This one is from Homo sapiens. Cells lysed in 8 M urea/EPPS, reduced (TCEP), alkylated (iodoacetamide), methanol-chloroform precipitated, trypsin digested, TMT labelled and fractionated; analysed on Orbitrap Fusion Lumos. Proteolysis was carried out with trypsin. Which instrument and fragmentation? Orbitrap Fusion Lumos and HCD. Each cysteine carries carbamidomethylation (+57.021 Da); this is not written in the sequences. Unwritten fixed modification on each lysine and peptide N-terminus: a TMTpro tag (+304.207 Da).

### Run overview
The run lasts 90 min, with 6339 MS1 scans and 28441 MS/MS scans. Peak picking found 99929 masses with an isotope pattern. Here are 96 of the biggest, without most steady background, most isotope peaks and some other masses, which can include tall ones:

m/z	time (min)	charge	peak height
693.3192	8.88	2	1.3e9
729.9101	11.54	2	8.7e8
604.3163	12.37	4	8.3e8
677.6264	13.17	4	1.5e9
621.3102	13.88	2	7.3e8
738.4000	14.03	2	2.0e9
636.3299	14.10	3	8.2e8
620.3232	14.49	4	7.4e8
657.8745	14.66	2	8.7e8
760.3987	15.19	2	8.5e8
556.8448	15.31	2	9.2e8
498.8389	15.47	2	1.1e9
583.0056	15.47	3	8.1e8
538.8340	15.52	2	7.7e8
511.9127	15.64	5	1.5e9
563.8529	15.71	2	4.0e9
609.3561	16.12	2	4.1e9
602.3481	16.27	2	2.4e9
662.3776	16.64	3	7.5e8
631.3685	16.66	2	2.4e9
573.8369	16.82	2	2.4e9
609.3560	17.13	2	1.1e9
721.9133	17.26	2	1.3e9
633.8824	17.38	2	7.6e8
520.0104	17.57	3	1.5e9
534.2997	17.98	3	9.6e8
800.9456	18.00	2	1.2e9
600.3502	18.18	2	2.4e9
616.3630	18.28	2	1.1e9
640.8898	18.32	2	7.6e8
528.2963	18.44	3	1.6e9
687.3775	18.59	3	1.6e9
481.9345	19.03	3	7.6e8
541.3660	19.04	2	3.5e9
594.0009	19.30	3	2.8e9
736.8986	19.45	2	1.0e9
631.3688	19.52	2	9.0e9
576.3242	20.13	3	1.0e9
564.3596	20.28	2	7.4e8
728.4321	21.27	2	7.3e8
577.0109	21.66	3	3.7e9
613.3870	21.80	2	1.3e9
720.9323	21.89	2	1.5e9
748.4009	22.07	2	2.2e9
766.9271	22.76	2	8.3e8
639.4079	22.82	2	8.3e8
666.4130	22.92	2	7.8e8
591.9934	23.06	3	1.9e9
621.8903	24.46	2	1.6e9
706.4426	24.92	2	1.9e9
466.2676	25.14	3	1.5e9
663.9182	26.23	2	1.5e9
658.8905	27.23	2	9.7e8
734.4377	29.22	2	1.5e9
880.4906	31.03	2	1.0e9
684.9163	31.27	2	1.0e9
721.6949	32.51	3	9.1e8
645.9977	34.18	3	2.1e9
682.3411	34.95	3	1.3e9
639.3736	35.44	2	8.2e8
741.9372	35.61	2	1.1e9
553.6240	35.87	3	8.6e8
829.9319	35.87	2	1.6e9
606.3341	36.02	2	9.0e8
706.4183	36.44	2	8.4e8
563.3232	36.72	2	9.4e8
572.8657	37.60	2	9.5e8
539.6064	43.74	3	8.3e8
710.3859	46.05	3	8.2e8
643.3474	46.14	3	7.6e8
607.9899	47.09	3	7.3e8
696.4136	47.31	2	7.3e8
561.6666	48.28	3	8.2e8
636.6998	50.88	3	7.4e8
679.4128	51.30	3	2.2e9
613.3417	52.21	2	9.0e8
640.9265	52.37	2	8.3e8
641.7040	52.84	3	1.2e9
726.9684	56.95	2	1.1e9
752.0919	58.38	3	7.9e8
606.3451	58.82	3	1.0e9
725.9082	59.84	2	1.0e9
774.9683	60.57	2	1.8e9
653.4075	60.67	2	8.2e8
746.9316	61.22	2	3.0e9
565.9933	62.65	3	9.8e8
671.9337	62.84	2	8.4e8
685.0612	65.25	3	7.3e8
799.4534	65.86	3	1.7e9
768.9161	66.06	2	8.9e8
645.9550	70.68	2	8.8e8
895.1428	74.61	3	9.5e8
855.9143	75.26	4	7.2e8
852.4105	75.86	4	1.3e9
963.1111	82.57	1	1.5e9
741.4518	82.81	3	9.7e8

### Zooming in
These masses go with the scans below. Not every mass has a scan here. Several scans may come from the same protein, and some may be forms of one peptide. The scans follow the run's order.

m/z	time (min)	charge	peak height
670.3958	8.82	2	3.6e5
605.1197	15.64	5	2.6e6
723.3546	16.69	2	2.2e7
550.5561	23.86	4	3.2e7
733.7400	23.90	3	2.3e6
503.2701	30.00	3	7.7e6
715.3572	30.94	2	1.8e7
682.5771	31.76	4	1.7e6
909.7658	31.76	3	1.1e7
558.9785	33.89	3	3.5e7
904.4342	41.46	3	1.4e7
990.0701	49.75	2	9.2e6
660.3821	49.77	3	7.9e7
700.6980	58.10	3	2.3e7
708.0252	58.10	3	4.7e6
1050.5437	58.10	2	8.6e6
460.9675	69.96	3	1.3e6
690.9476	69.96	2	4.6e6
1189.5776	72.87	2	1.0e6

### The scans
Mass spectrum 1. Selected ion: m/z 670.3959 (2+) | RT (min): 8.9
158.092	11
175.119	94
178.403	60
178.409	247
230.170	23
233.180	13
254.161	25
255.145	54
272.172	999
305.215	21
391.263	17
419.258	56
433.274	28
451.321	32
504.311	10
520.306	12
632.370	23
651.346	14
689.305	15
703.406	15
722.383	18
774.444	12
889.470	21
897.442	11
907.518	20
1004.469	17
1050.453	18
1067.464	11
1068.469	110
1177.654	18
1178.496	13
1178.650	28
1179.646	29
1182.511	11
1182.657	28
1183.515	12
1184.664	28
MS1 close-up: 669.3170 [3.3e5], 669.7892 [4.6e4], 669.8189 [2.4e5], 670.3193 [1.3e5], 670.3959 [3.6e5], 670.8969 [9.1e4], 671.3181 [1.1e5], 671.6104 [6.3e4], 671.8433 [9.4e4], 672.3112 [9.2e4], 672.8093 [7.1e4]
Ions assigned:
m/z 451.321: y1+ +K
m/z 907.518: y6+
m/z 433.274: b1+ +Q
m/z 504.311: b2+ +A
m/z 632.370: b3+ +Q
m/z 703.406: b4+ +A
m/z 774.444: b5+ +A
m/z 889.470: b6+ +D
m/z 305.215: intact tag
Putative IDs: {"QAQAADK": "90%"}
Protein: ADP-ribosylation factor GTPase-activating protein 3 (ARFGAP3, Q9NP61) (or a close relative)

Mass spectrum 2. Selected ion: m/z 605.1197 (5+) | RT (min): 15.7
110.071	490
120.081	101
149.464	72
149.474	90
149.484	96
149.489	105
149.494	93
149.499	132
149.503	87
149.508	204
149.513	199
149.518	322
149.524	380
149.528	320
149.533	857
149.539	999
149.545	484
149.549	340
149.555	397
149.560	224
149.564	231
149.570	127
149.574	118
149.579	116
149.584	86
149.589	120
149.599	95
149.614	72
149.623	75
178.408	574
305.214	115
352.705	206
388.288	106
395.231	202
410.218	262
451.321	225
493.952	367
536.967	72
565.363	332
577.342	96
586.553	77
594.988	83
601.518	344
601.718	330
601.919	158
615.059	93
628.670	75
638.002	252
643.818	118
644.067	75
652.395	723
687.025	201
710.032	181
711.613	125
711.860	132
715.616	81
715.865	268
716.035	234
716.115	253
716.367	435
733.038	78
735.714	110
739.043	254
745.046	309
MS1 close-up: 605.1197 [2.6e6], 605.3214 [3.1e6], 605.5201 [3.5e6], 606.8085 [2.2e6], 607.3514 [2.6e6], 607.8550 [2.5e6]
Ions assigned:
m/z 451.321: y1+ +K
m/z 565.363: y2+ +N
m/z 652.395: y3+ +S
m/z 395.231: y4++ +H
m/z 352.705: b3++ +RQD
m/z 410.218: b4++ +D
m/z 493.952: b7+++ +IKD
m/z 536.967: b8+++ +E
m/z 594.988: b10+++ +SS
m/z 638.002: b11+++ +E
m/z 687.025: b12+++ +F
m/z 716.035: b13+++ +S
m/z 745.046: b14+++ +S
m/z 601.518: parent-H2O^5
m/z 601.718: parent-NH3^5
m/z 110.071: imm(H)
m/z 120.081: imm(F)
m/z 305.214: intact tag
m/z 601.919: parent-NH3^5 13C
m/z 716.367: b13+++ 13C
Putative IDs: {"RQDDIKDESSEFSSHSNK": "99%"}
Protein: PAX3- and PAX7-binding protein 1 (PAXBP1, Q9Y5B6)

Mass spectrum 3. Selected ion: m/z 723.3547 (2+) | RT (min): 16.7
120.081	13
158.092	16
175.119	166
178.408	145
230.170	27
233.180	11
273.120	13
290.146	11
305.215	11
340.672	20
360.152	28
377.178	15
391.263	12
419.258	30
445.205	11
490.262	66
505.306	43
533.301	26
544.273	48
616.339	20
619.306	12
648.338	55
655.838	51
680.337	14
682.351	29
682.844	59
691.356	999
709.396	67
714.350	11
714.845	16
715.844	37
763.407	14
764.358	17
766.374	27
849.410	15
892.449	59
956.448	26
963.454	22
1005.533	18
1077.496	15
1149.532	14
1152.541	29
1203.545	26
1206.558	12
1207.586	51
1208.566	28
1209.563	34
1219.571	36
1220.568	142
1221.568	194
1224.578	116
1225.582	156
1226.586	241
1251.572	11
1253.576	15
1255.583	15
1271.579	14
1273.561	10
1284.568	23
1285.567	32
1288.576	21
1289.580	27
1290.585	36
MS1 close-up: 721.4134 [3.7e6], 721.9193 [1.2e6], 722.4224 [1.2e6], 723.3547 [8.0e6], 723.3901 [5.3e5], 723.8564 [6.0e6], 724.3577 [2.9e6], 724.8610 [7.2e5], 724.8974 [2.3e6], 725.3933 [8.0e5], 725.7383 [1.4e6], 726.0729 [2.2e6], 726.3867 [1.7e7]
Ions assigned:
m/z 175.119: y1+ +R
m/z 290.146: y2+ +D
m/z 377.178: y3+ +S
m/z 490.262: y4+ +I
m/z 619.306: y5+ +E
m/z 766.374: y6+ +F
m/z 419.258: b1+ +N
m/z 533.301: b2+ +N
m/z 680.337: b3+ +M[Oxidation]
m/z 956.448: b5+ +FE
m/z 1271.579: b8+ +ISD
m/z 158.092: y1-NH3+
m/z 273.120: y2-NH3+
m/z 360.152: y3-NH3+
m/z 849.410: y7-CH4SO+
m/z 963.454: y8-CH4SO+
m/z 616.339: b3-CH4SO+
m/z 763.407: b4-CH4SO+
m/z 892.449: b5-CH4SO+
m/z 1005.533: b6-CH4SO+
m/z 1207.586: b8-CH4SO+
m/z 1253.576: b8-H2O+
m/z 391.263: a1+
m/z 505.306: a2+
m/z 691.356: parent-CH4SO++
m/z 714.350: parent-H2O++
m/z 714.845: parent-NH3++
m/z 120.081: imm(F)
m/z 305.215: intact tag
Putative IDs: {"NNM[Oxidation]FEISDR": "99%"}
Protein: Structural maintenance of chromosomes protein 4 (SMC4, Q9NTJ3)

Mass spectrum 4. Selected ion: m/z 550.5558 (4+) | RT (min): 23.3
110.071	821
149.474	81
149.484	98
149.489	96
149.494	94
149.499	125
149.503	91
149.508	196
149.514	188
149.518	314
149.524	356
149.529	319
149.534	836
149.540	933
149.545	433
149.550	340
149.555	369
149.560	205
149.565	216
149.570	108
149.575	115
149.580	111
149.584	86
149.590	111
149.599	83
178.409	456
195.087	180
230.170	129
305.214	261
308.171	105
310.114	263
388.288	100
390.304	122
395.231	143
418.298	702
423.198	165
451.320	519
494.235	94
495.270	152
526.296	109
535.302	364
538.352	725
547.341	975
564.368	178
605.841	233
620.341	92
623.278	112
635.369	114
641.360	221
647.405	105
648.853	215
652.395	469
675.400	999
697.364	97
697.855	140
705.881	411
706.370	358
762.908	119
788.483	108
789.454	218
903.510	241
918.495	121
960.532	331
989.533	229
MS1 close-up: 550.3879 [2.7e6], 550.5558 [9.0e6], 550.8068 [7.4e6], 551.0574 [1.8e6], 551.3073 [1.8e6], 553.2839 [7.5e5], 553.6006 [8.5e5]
Ions assigned:
m/z 451.320: y1+ +K
m/z 538.352: y2+ +S
m/z 652.395: y3+ +N
m/z 789.454: y4+ +H
m/z 395.231: y4++
m/z 918.495: y5+ +E
m/z 989.533: y6+ +A
m/z 495.270: y6++
m/z 620.341: y8++ +HI
m/z 648.853: y9++ +G
m/z 706.370: y10++ +D
m/z 762.908: y11++ +I
m/z 418.298: b1+ +L
m/z 547.341: b2+ +E
m/z 675.400: b3+ +Q
m/z 788.483: b4+ +I
m/z 903.510: b5+ +D
m/z 960.532: b6+ +G
m/z 605.841: b8++ +HI
m/z 641.360: b9++ +A
m/z 705.881: b10++ +E
m/z 635.369: y3-NH3+
m/z 697.855: y10-NH3++
m/z 697.364: b10-NH3++
m/z 390.304: a1+
m/z 647.405: a3+
m/z 195.087: internal-GH
m/z 308.171: internal-GHI
m/z 310.114: internal-DGH
m/z 423.198: internal-IDGH
m/z 110.071: imm(H)
m/z 305.214: intact tag
Putative IDs: {"LEQIDGHIAEHNSK": "99%"}
Protein: Structural maintenance of chromosomes protein 4 (SMC4, Q9NTJ3)

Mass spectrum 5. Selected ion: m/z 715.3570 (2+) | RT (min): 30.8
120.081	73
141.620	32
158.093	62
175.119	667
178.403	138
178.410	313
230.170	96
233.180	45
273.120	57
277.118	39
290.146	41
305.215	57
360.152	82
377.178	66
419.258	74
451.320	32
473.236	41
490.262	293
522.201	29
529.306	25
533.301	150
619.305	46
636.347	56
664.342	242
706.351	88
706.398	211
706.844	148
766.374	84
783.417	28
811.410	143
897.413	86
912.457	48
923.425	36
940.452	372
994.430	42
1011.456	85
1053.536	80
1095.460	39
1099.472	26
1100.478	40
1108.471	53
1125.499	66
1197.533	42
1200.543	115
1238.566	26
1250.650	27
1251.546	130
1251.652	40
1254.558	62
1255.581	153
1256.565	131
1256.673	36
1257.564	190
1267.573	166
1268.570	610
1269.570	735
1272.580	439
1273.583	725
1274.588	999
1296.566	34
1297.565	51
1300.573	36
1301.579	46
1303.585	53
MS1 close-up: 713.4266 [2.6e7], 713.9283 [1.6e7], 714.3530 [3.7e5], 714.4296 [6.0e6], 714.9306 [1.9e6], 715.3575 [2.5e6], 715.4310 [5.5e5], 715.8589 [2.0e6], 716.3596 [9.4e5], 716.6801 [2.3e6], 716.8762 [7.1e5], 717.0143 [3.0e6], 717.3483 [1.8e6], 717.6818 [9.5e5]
Relative to scan 3, the neutral mass is about 16.00 Da lighter. Shared peaks include scan 3's b1+, b2+, y1+, y2+, y3+, y4+, y5+ and y6+. Shifted by that mass: scan 3's b3+ to 664.342, b5+ to 940.452.
Ions assigned:
m/z 175.119: y1+ +R
m/z 290.146: y2+ +D
m/z 377.178: y3+ +S
m/z 490.262: y4+ +I
m/z 619.305: y5+ +E
m/z 766.374: y6+ +F
m/z 897.413: y7+ +M
m/z 1011.456: y8+ +N
m/z 419.258: b1+ +N
m/z 533.301: b2+ +N
m/z 664.342: b3+ +M
m/z 811.410: b4+ +F
m/z 940.452: b5+ +E
m/z 1053.536: b6+ +I
m/z 158.093: y1-NH3+
m/z 273.120: y2-NH3+
m/z 360.152: y3-NH3+
m/z 473.236: y4-NH3+
m/z 994.430: y8-NH3+
m/z 923.425: b5-NH3+
m/z 1238.566: b8-NH3+
m/z 636.347: a3+
m/z 783.417: a4+
m/z 912.457: a5+
m/z 706.351: parent-H2O++
m/z 706.844: parent-NH3++
m/z 522.201: internal-NMFE
m/z 120.081: imm(F)
m/z 305.215: intact tag
Putative IDs: {"NNMFEISDR": "99%"}
Protein: Structural maintenance of chromosomes protein 4 (SMC4, Q9NTJ3)

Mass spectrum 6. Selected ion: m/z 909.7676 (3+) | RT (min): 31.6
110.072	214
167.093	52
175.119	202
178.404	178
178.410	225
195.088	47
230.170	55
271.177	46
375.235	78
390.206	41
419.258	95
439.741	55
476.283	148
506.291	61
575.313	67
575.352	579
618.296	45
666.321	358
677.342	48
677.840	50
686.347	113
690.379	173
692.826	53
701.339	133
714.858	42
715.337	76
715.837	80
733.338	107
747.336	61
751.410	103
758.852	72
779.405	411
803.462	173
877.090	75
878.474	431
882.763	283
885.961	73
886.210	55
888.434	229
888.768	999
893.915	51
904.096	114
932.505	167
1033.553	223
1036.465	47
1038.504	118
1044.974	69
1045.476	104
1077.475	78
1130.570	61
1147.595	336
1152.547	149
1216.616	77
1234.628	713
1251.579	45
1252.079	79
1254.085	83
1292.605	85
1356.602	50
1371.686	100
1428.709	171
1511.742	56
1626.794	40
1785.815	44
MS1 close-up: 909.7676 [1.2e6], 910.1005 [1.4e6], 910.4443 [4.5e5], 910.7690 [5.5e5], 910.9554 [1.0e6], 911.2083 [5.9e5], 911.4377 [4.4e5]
Ions assigned:
m/z 175.119: y1+ +R
m/z 375.235: y3+ +SL
m/z 476.283: y4+ +T
m/z 575.352: y5+ +V
m/z 690.379: y6+ +D
m/z 803.462: y7+ +I
m/z 932.505: y8+ +E
m/z 1033.553: y9+ +T
m/z 1147.595: y10+ +N
m/z 1234.628: y11+ +S
m/z 1371.686: y12+ +H
m/z 686.347: y12++
m/z 1428.709: y13+ +G
m/z 714.858: y13++
m/z 419.258: b1+ +N
m/z 506.291: b2+ +S
m/z 666.321: b3+ +C
m/z 779.405: b4+ +I
m/z 878.474: b5+ +V
m/z 1038.504: b6+ +C
m/z 1152.547: b7+ +N
m/z 1356.602: b9+ +M[Oxidation]G
m/z 747.336: b10++ +H
m/z 271.177: y2-NH3+
m/z 1130.570: y10-NH3+
m/z 1216.616: y11-H2O+
m/z 677.342: y12-H2O++
m/z 677.840: y12-NH3++
m/z 1511.742: y14-CH4SO+
m/z 1785.815: y16-CH4SO+
m/z 1292.605: b9-CH4SO+
m/z 751.410: a4+
m/z 888.434: parent-CH4SO+++
m/z 904.096: parent-NH3+++
m/z 167.093: internal-GH-CO
m/z 195.088: internal-GH
m/z 110.072: imm(H)
Putative IDs: {"NSCIVCNM[Oxidation]GHSNTEIDVTSLR": "99%"}
Protein: S-adenosylhomocysteine hydrolase-like protein 1 (AHCYL1, O43865)

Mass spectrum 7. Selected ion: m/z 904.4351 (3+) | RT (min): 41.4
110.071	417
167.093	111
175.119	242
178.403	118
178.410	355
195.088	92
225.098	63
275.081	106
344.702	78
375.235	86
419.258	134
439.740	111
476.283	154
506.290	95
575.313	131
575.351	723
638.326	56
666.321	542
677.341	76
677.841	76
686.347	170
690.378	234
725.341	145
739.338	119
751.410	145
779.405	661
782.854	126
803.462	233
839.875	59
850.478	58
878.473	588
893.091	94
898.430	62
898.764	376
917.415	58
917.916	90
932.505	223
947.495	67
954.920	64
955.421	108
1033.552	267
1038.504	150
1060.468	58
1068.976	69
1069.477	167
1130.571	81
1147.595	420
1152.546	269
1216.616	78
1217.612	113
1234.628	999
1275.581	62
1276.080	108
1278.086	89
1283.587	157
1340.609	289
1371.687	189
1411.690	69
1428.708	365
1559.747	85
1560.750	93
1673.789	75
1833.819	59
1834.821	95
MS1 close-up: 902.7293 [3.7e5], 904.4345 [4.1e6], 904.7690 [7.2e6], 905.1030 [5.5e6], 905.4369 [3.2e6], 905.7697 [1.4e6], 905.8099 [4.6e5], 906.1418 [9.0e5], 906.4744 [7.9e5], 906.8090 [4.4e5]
Against scan 6, the neutral mass is about 16.00 Da lighter. Shared peaks include that scan's y7+, y8+, y9+, y10+, y11+, y12+, y12++ and y13+. Shifted by that mass, divided by the ion's charge: scan 6's b9+ to 1340.609, b10++ to 739.338.
Ions assigned:
m/z 175.119: y1+ +R
m/z 375.235: y3+ +SL
m/z 476.283: y4+ +T
m/z 575.351: y5+ +V
m/z 690.378: y6+ +D
m/z 803.462: y7+ +I
m/z 932.505: y8+ +E
m/z 1033.552: y9+ +T
m/z 1147.595: y10+ +N
m/z 1234.628: y11+ +S
m/z 1371.687: y12+ +H
m/z 686.347: y12++
m/z 1428.708: y13+ +G
m/z 1559.747: y14+ +M
m/z 1673.789: y15+ +N
m/z 1833.819: y16+ +C
m/z 917.415: y16++
m/z 419.258: b1+ +N
m/z 506.290: b2+ +S
m/z 666.321: b3+ +C
m/z 779.405: b4+ +I
m/z 878.473: b5+ +V
m/z 1038.504: b6+ +C
m/z 1152.546: b7+ +N
m/z 1283.587: b8+ +M
m/z 1340.609: b9+ +G
m/z 739.338: b10++ +H
m/z 782.854: b11++ +S
m/z 839.875: b12++ +N
m/z 954.920: b14++ +TE
m/z 1068.976: b16++ +ID
m/z 1130.571: y10-NH3+
m/z 1216.616: y11-H2O+
m/z 1217.612: y11-NH3+
m/z 677.341: y12-H2O++
m/z 1411.690: y13-NH3+
m/z 1060.468: b16-NH3++
m/z 638.326: a3+
m/z 751.410: a4+
m/z 850.478: a5+
m/z 898.430: parent-H2O+++
m/z 898.764: parent-NH3+++
m/z 167.093: internal-GH-CO
m/z 195.088: internal-GH
m/z 225.098: internal-HS
m/z 275.081: internal-CN
m/z 110.071: imm(H)
m/z 677.841: y12-H2O++ 13C
m/z 917.916: y16++ 13C
m/z 955.421: b14++ 13C
m/z 1069.477: b16++ 13C
m/z 1560.750: y14+ 13C
m/z 1834.821: y16+ 13C
Putative IDs: {"NSCIVCNMGHSNTEIDVTSLR": "99%"}
Protein: S-adenosylhomocysteine hydrolase-like protein 1 (AHCYL1, O43865)

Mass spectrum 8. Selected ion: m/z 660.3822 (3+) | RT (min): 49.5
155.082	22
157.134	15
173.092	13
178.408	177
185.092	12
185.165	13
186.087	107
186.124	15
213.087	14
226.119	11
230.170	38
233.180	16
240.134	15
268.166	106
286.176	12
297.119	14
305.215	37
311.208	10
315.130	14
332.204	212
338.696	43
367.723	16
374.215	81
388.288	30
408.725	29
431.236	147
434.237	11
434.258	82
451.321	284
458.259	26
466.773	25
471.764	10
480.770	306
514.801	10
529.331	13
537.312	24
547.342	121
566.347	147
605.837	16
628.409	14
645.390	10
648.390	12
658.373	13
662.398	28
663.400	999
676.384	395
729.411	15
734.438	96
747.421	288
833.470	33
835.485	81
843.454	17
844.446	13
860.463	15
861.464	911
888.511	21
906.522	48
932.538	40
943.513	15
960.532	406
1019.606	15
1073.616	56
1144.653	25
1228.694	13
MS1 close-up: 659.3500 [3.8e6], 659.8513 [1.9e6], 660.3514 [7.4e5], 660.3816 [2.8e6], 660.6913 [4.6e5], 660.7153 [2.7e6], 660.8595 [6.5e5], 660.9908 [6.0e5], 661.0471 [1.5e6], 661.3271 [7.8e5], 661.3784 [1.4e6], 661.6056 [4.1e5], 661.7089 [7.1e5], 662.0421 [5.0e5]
Ions assigned:
m/z 451.321: y1+ +K
m/z 566.347: y2+ +D
m/z 663.400: y3+ +P
m/z 332.204: y3++
m/z 734.438: y4+ +A
m/z 367.723: y4++
m/z 835.485: y5+ +T
m/z 906.522: y6+ +A
m/z 1019.606: y7+ +L
m/z 434.258: b1+ +E
m/z 547.342: b2+ +L
m/z 676.384: b3+ +E
m/z 747.421: b4+ +A
m/z 861.464: b5+ +N
m/z 960.532: b6+ +V
m/z 1073.616: b7+ +L
m/z 1144.653: b8+ +A
m/z 645.390: y3-H2O+
m/z 888.511: y6-H2O+
m/z 529.331: b2-H2O+
m/z 658.373: b3-H2O+
m/z 729.411: b4-H2O+
m/z 843.454: b5-H2O+
m/z 943.513: b6-NH3+
m/z 648.390: a3+
m/z 833.470: a5+
m/z 932.538: a6+
m/z 155.082: internal-AT-H2O
m/z 173.092: internal-AT
m/z 185.092: internal-PD-CO
m/z 186.087: internal-AN
m/z 213.087: internal-PD
m/z 268.166: internal-LAT-H2O
m/z 286.176: internal-LAT
m/z 297.119: internal-EAN-H2O
m/z 315.130: internal-EAN
m/z 305.215: intact tag
Putative IDs: {"ELEANVLATAPDK": "99%"}
Protein: Structural maintenance of chromosomes protein 4 (SMC4, Q9NTJ3)

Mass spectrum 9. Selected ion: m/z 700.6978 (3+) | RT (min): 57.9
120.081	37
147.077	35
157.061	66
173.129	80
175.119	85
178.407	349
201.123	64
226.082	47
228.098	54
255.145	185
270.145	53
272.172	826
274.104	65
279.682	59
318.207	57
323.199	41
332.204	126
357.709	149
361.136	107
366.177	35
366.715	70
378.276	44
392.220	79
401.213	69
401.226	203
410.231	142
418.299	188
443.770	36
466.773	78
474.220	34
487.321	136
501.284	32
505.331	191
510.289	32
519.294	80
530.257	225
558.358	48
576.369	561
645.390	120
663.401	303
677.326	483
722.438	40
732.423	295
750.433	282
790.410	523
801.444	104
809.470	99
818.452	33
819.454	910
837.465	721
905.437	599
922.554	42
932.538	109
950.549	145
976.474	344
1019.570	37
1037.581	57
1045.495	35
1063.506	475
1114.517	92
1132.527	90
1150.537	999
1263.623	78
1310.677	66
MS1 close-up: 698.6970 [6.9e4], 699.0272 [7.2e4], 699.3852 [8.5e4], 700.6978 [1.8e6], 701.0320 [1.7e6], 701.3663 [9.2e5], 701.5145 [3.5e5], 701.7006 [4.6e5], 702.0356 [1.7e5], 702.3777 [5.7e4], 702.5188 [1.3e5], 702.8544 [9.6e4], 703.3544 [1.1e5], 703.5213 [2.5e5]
Ions assigned:
m/z 175.119: y1+ +R
m/z 272.172: y2+ +P
m/z 401.213: y3+ +E
m/z 530.257: y4+ +E
m/z 677.326: y5+ +F
m/z 790.410: y6+ +L
m/z 905.437: y7+ +D
m/z 976.474: y8+ +A
m/z 1063.506: y9+ +S
m/z 1150.537: y10+ +S
m/z 1263.623: y11+ +I
m/z 418.299: b1+ +L
m/z 505.331: b2+ +S
m/z 576.369: b3+ +A
m/z 663.401: b4+ +S
m/z 750.433: b5+ +S
m/z 837.465: b6+ +S
m/z 950.549: b7+ +I
m/z 1037.581: b8+ +S
m/z 1310.677: b11+ +SAD
m/z 255.145: y2-NH3+
m/z 1045.495: y9-H2O+
m/z 1132.527: y10-H2O+
m/z 487.321: b2-H2O+
m/z 558.358: b3-H2O+
m/z 645.390: b4-H2O+
m/z 732.423: b5-H2O+
m/z 819.454: b6-H2O+
m/z 932.538: b7-H2O+
m/z 1019.570: b8-H2O+
m/z 722.438: a5+
m/z 809.470: a6+
m/z 922.554: a7+
m/z 173.129: internal-SI-CO
m/z 201.123: internal-SI
m/z 274.104: internal-SAD
m/z 361.136: internal-SSAD
m/z 120.081: imm(F)
Putative IDs: {"LSASSSISSADLFEEPR": "99%"}
Protein: ADP-ribosylation factor GTPase-activating protein 3 (ARFGAP3, Q9NP61)

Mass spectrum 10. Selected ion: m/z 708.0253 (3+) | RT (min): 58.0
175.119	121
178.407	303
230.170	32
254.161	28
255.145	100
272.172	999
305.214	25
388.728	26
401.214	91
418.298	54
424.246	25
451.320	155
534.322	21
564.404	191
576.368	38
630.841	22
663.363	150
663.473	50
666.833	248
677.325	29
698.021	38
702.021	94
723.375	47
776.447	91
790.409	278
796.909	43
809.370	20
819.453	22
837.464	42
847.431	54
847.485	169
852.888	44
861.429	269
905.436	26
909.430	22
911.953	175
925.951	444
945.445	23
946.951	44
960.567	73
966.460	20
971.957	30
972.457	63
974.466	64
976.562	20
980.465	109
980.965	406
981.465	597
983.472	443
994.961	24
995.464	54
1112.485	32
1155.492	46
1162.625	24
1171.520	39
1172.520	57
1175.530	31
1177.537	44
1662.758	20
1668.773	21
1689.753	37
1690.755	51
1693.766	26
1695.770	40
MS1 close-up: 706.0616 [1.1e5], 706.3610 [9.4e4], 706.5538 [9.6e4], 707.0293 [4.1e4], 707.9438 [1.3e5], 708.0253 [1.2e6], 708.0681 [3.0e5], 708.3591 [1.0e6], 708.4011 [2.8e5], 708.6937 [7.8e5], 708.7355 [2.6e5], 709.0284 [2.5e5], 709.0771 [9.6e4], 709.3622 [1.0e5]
Against scan 9, this peptide measures about 21.98 Da heavier. Recurring here: scan 9's b1+, b3+, b6+, y1+, y2+, y3+, y5+ and y6+. Shifted by that mass: scan 9's y10+ to 1172.520.
Ions assigned:
m/z 175.119: y1+ +R
m/z 272.172: y2+ +P
m/z 401.214: y3+ +E
m/z 677.325: y5+ +FE
m/z 790.409: y6+ +L
m/z 1172.520: y10+
m/z 809.370: y15++
m/z 852.888: y16++ +S
m/z 418.298: b1+ +L
m/z 576.368: b3+ +SA
m/z 837.464: b6+ +SSS
m/z 254.161: y2-H2O+
m/z 255.145: y2-NH3+
m/z 1155.492: y10-NH3+
m/z 819.453: b6-H2O+
m/z 702.021: parent-H2O+++
m/z 305.214: intact tag
Putative IDs: {"LSASSSISSADLFEEPR and a sodium ion in place of a proton (+21.982 Da), position not fixed by the fragments": "90%"}
Protein: ADP-ribosylation factor GTPase-activating protein 3 (ARFGAP3, Q9NP61)

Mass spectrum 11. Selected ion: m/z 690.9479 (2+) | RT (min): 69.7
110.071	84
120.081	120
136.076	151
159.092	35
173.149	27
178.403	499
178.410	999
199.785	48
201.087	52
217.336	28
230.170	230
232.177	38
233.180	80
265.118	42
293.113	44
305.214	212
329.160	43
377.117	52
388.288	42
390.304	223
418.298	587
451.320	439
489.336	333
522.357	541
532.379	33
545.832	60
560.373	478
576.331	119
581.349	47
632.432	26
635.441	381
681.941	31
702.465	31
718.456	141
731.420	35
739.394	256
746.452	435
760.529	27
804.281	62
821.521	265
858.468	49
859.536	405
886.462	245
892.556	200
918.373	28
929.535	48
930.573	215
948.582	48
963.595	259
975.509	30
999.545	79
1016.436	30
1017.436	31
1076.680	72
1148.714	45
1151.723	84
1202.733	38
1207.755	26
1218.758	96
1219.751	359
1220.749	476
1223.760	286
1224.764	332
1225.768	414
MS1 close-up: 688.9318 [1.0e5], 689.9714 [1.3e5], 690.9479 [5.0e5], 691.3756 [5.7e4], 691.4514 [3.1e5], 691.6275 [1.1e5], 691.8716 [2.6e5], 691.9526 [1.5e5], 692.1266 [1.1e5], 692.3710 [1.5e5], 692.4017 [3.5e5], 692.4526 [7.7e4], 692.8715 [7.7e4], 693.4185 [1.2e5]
Ions assigned:
m/z 451.320: y1+ +K
m/z 522.357: y2+ +A
m/z 635.441: y3+ +L
m/z 821.521: y4+ +W
m/z 892.556: y5+ +A
m/z 963.595: y6+ +A
m/z 418.298: b1+ +L
m/z 489.336: b2+ +A
m/z 560.373: b3+ +A
m/z 746.452: b4+ +W
m/z 859.536: b5+ +L
m/z 930.573: b6+ +A
m/z 390.304: a1+
m/z 532.379: a3+
m/z 718.456: a4+
m/z 681.941: parent-H2O++
m/z 329.160: internal-AAW
m/z 159.092: imm(W)
m/z 305.214: intact tag
Putative IDs: {"LAAWLAK": "99%"}
Protein: Cathepsin F (CTSF, Q9UBX1)

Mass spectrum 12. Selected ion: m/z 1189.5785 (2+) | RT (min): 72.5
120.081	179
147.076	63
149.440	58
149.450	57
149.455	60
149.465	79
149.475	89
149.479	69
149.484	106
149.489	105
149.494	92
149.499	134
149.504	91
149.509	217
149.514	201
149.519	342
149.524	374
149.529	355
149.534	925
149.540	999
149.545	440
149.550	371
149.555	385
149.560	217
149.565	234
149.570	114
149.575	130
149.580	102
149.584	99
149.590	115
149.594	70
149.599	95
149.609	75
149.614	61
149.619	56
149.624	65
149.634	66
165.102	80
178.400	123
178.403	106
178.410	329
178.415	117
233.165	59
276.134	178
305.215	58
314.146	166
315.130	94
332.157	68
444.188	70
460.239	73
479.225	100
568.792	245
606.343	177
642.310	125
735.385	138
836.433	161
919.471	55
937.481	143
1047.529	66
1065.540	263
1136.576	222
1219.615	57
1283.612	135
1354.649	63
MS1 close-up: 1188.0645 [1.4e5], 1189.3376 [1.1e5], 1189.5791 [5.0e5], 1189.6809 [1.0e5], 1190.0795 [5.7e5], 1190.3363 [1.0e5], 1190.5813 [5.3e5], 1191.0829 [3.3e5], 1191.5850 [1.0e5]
Ions assigned:
m/z 147.076: y1+ +Q
m/z 332.157: y3+ +QG
m/z 479.225: y4+ +F
m/z 606.343: b3+ +SVD
m/z 735.385: b4+ +E
m/z 836.433: b5+ +T
m/z 937.481: b6+ +T
m/z 1065.540: b7+ +Q
m/z 1136.576: b8+ +A
m/z 1283.612: b9+ +M[Oxidation]
m/z 1354.649: b10+ +A
m/z 314.146: y3-H2O+
m/z 315.130: y3-NH3+
m/z 919.471: b6-H2O+
m/z 1047.529: b7-H2O+
m/z 1219.615: b9-CH4SO+
m/z 120.081: imm(F)
m/z 305.215: intact tag
Putative IDs: {"SVDETTQAM[Oxidation]AFDGIIFQGQ": "99%"}
Protein: Splicing factor U2AF 65 kDa subunit (U2AF2, P26368)

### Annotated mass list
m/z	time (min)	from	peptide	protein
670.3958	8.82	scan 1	QAQAADK	ARFGAP3 (or a close relative)
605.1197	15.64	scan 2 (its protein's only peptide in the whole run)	RQDDIKDESSEFSSHSNK	PAXBP1 (rests on one peptide)
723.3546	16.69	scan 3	NNM[Oxidation]FEISDR	SMC4
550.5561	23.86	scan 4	LEQIDGHIAEHNSK	SMC4
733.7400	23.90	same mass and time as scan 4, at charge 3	LEQIDGHIAEHNSK	SMC4
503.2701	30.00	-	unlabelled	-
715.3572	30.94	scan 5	NNMFEISDR	SMC4
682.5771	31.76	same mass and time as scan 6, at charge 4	NSCIVCNM[Oxidation]GHSNTEIDVTSLR	AHCYL1
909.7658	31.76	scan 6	NSCIVCNM[Oxidation]GHSNTEIDVTSLR	AHCYL1
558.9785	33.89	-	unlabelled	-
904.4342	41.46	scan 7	NSCIVCNMGHSNTEIDVTSLR	AHCYL1
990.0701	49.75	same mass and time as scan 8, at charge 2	ELEANVLATAPDK	SMC4
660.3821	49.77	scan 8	ELEANVLATAPDK	SMC4
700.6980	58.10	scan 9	LSASSSISSADLFEEPR	ARFGAP3
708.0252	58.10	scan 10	LSASSSISSADLFEEPR with a sodium ion in place of a proton (+21.982 Da) (unlocalised)	ARFGAP3
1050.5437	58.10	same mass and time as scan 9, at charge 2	LSASSSISSADLFEEPR	ARFGAP3
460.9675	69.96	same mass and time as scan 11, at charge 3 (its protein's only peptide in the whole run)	LAAWLAK	CTSF (rests on one peptide)
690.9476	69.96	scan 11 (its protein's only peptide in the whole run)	LAAWLAK	CTSF (rests on one peptide)
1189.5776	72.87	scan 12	SVDETTQAM[Oxidation]AFDGIIFQGQ	U2AF2

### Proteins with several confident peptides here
- Scans 1, 9 and 10: 2 peptides of ADP-ribosylation factor GTPase-activating protein 3 (ARFGAP3, Q9NP61). These scans cover residues 248-254 and 450-466 of its 516 residues. 1 of the peptides could also come from a close relative.
- Scans 3, 4, 5 and 8: 3 peptides of Structural maintenance of chromosomes protein 4 (SMC4, Q9NTJ3). These scans cover residues 841-853, 1018-1031 and 1253-1261 of its 1288 residues.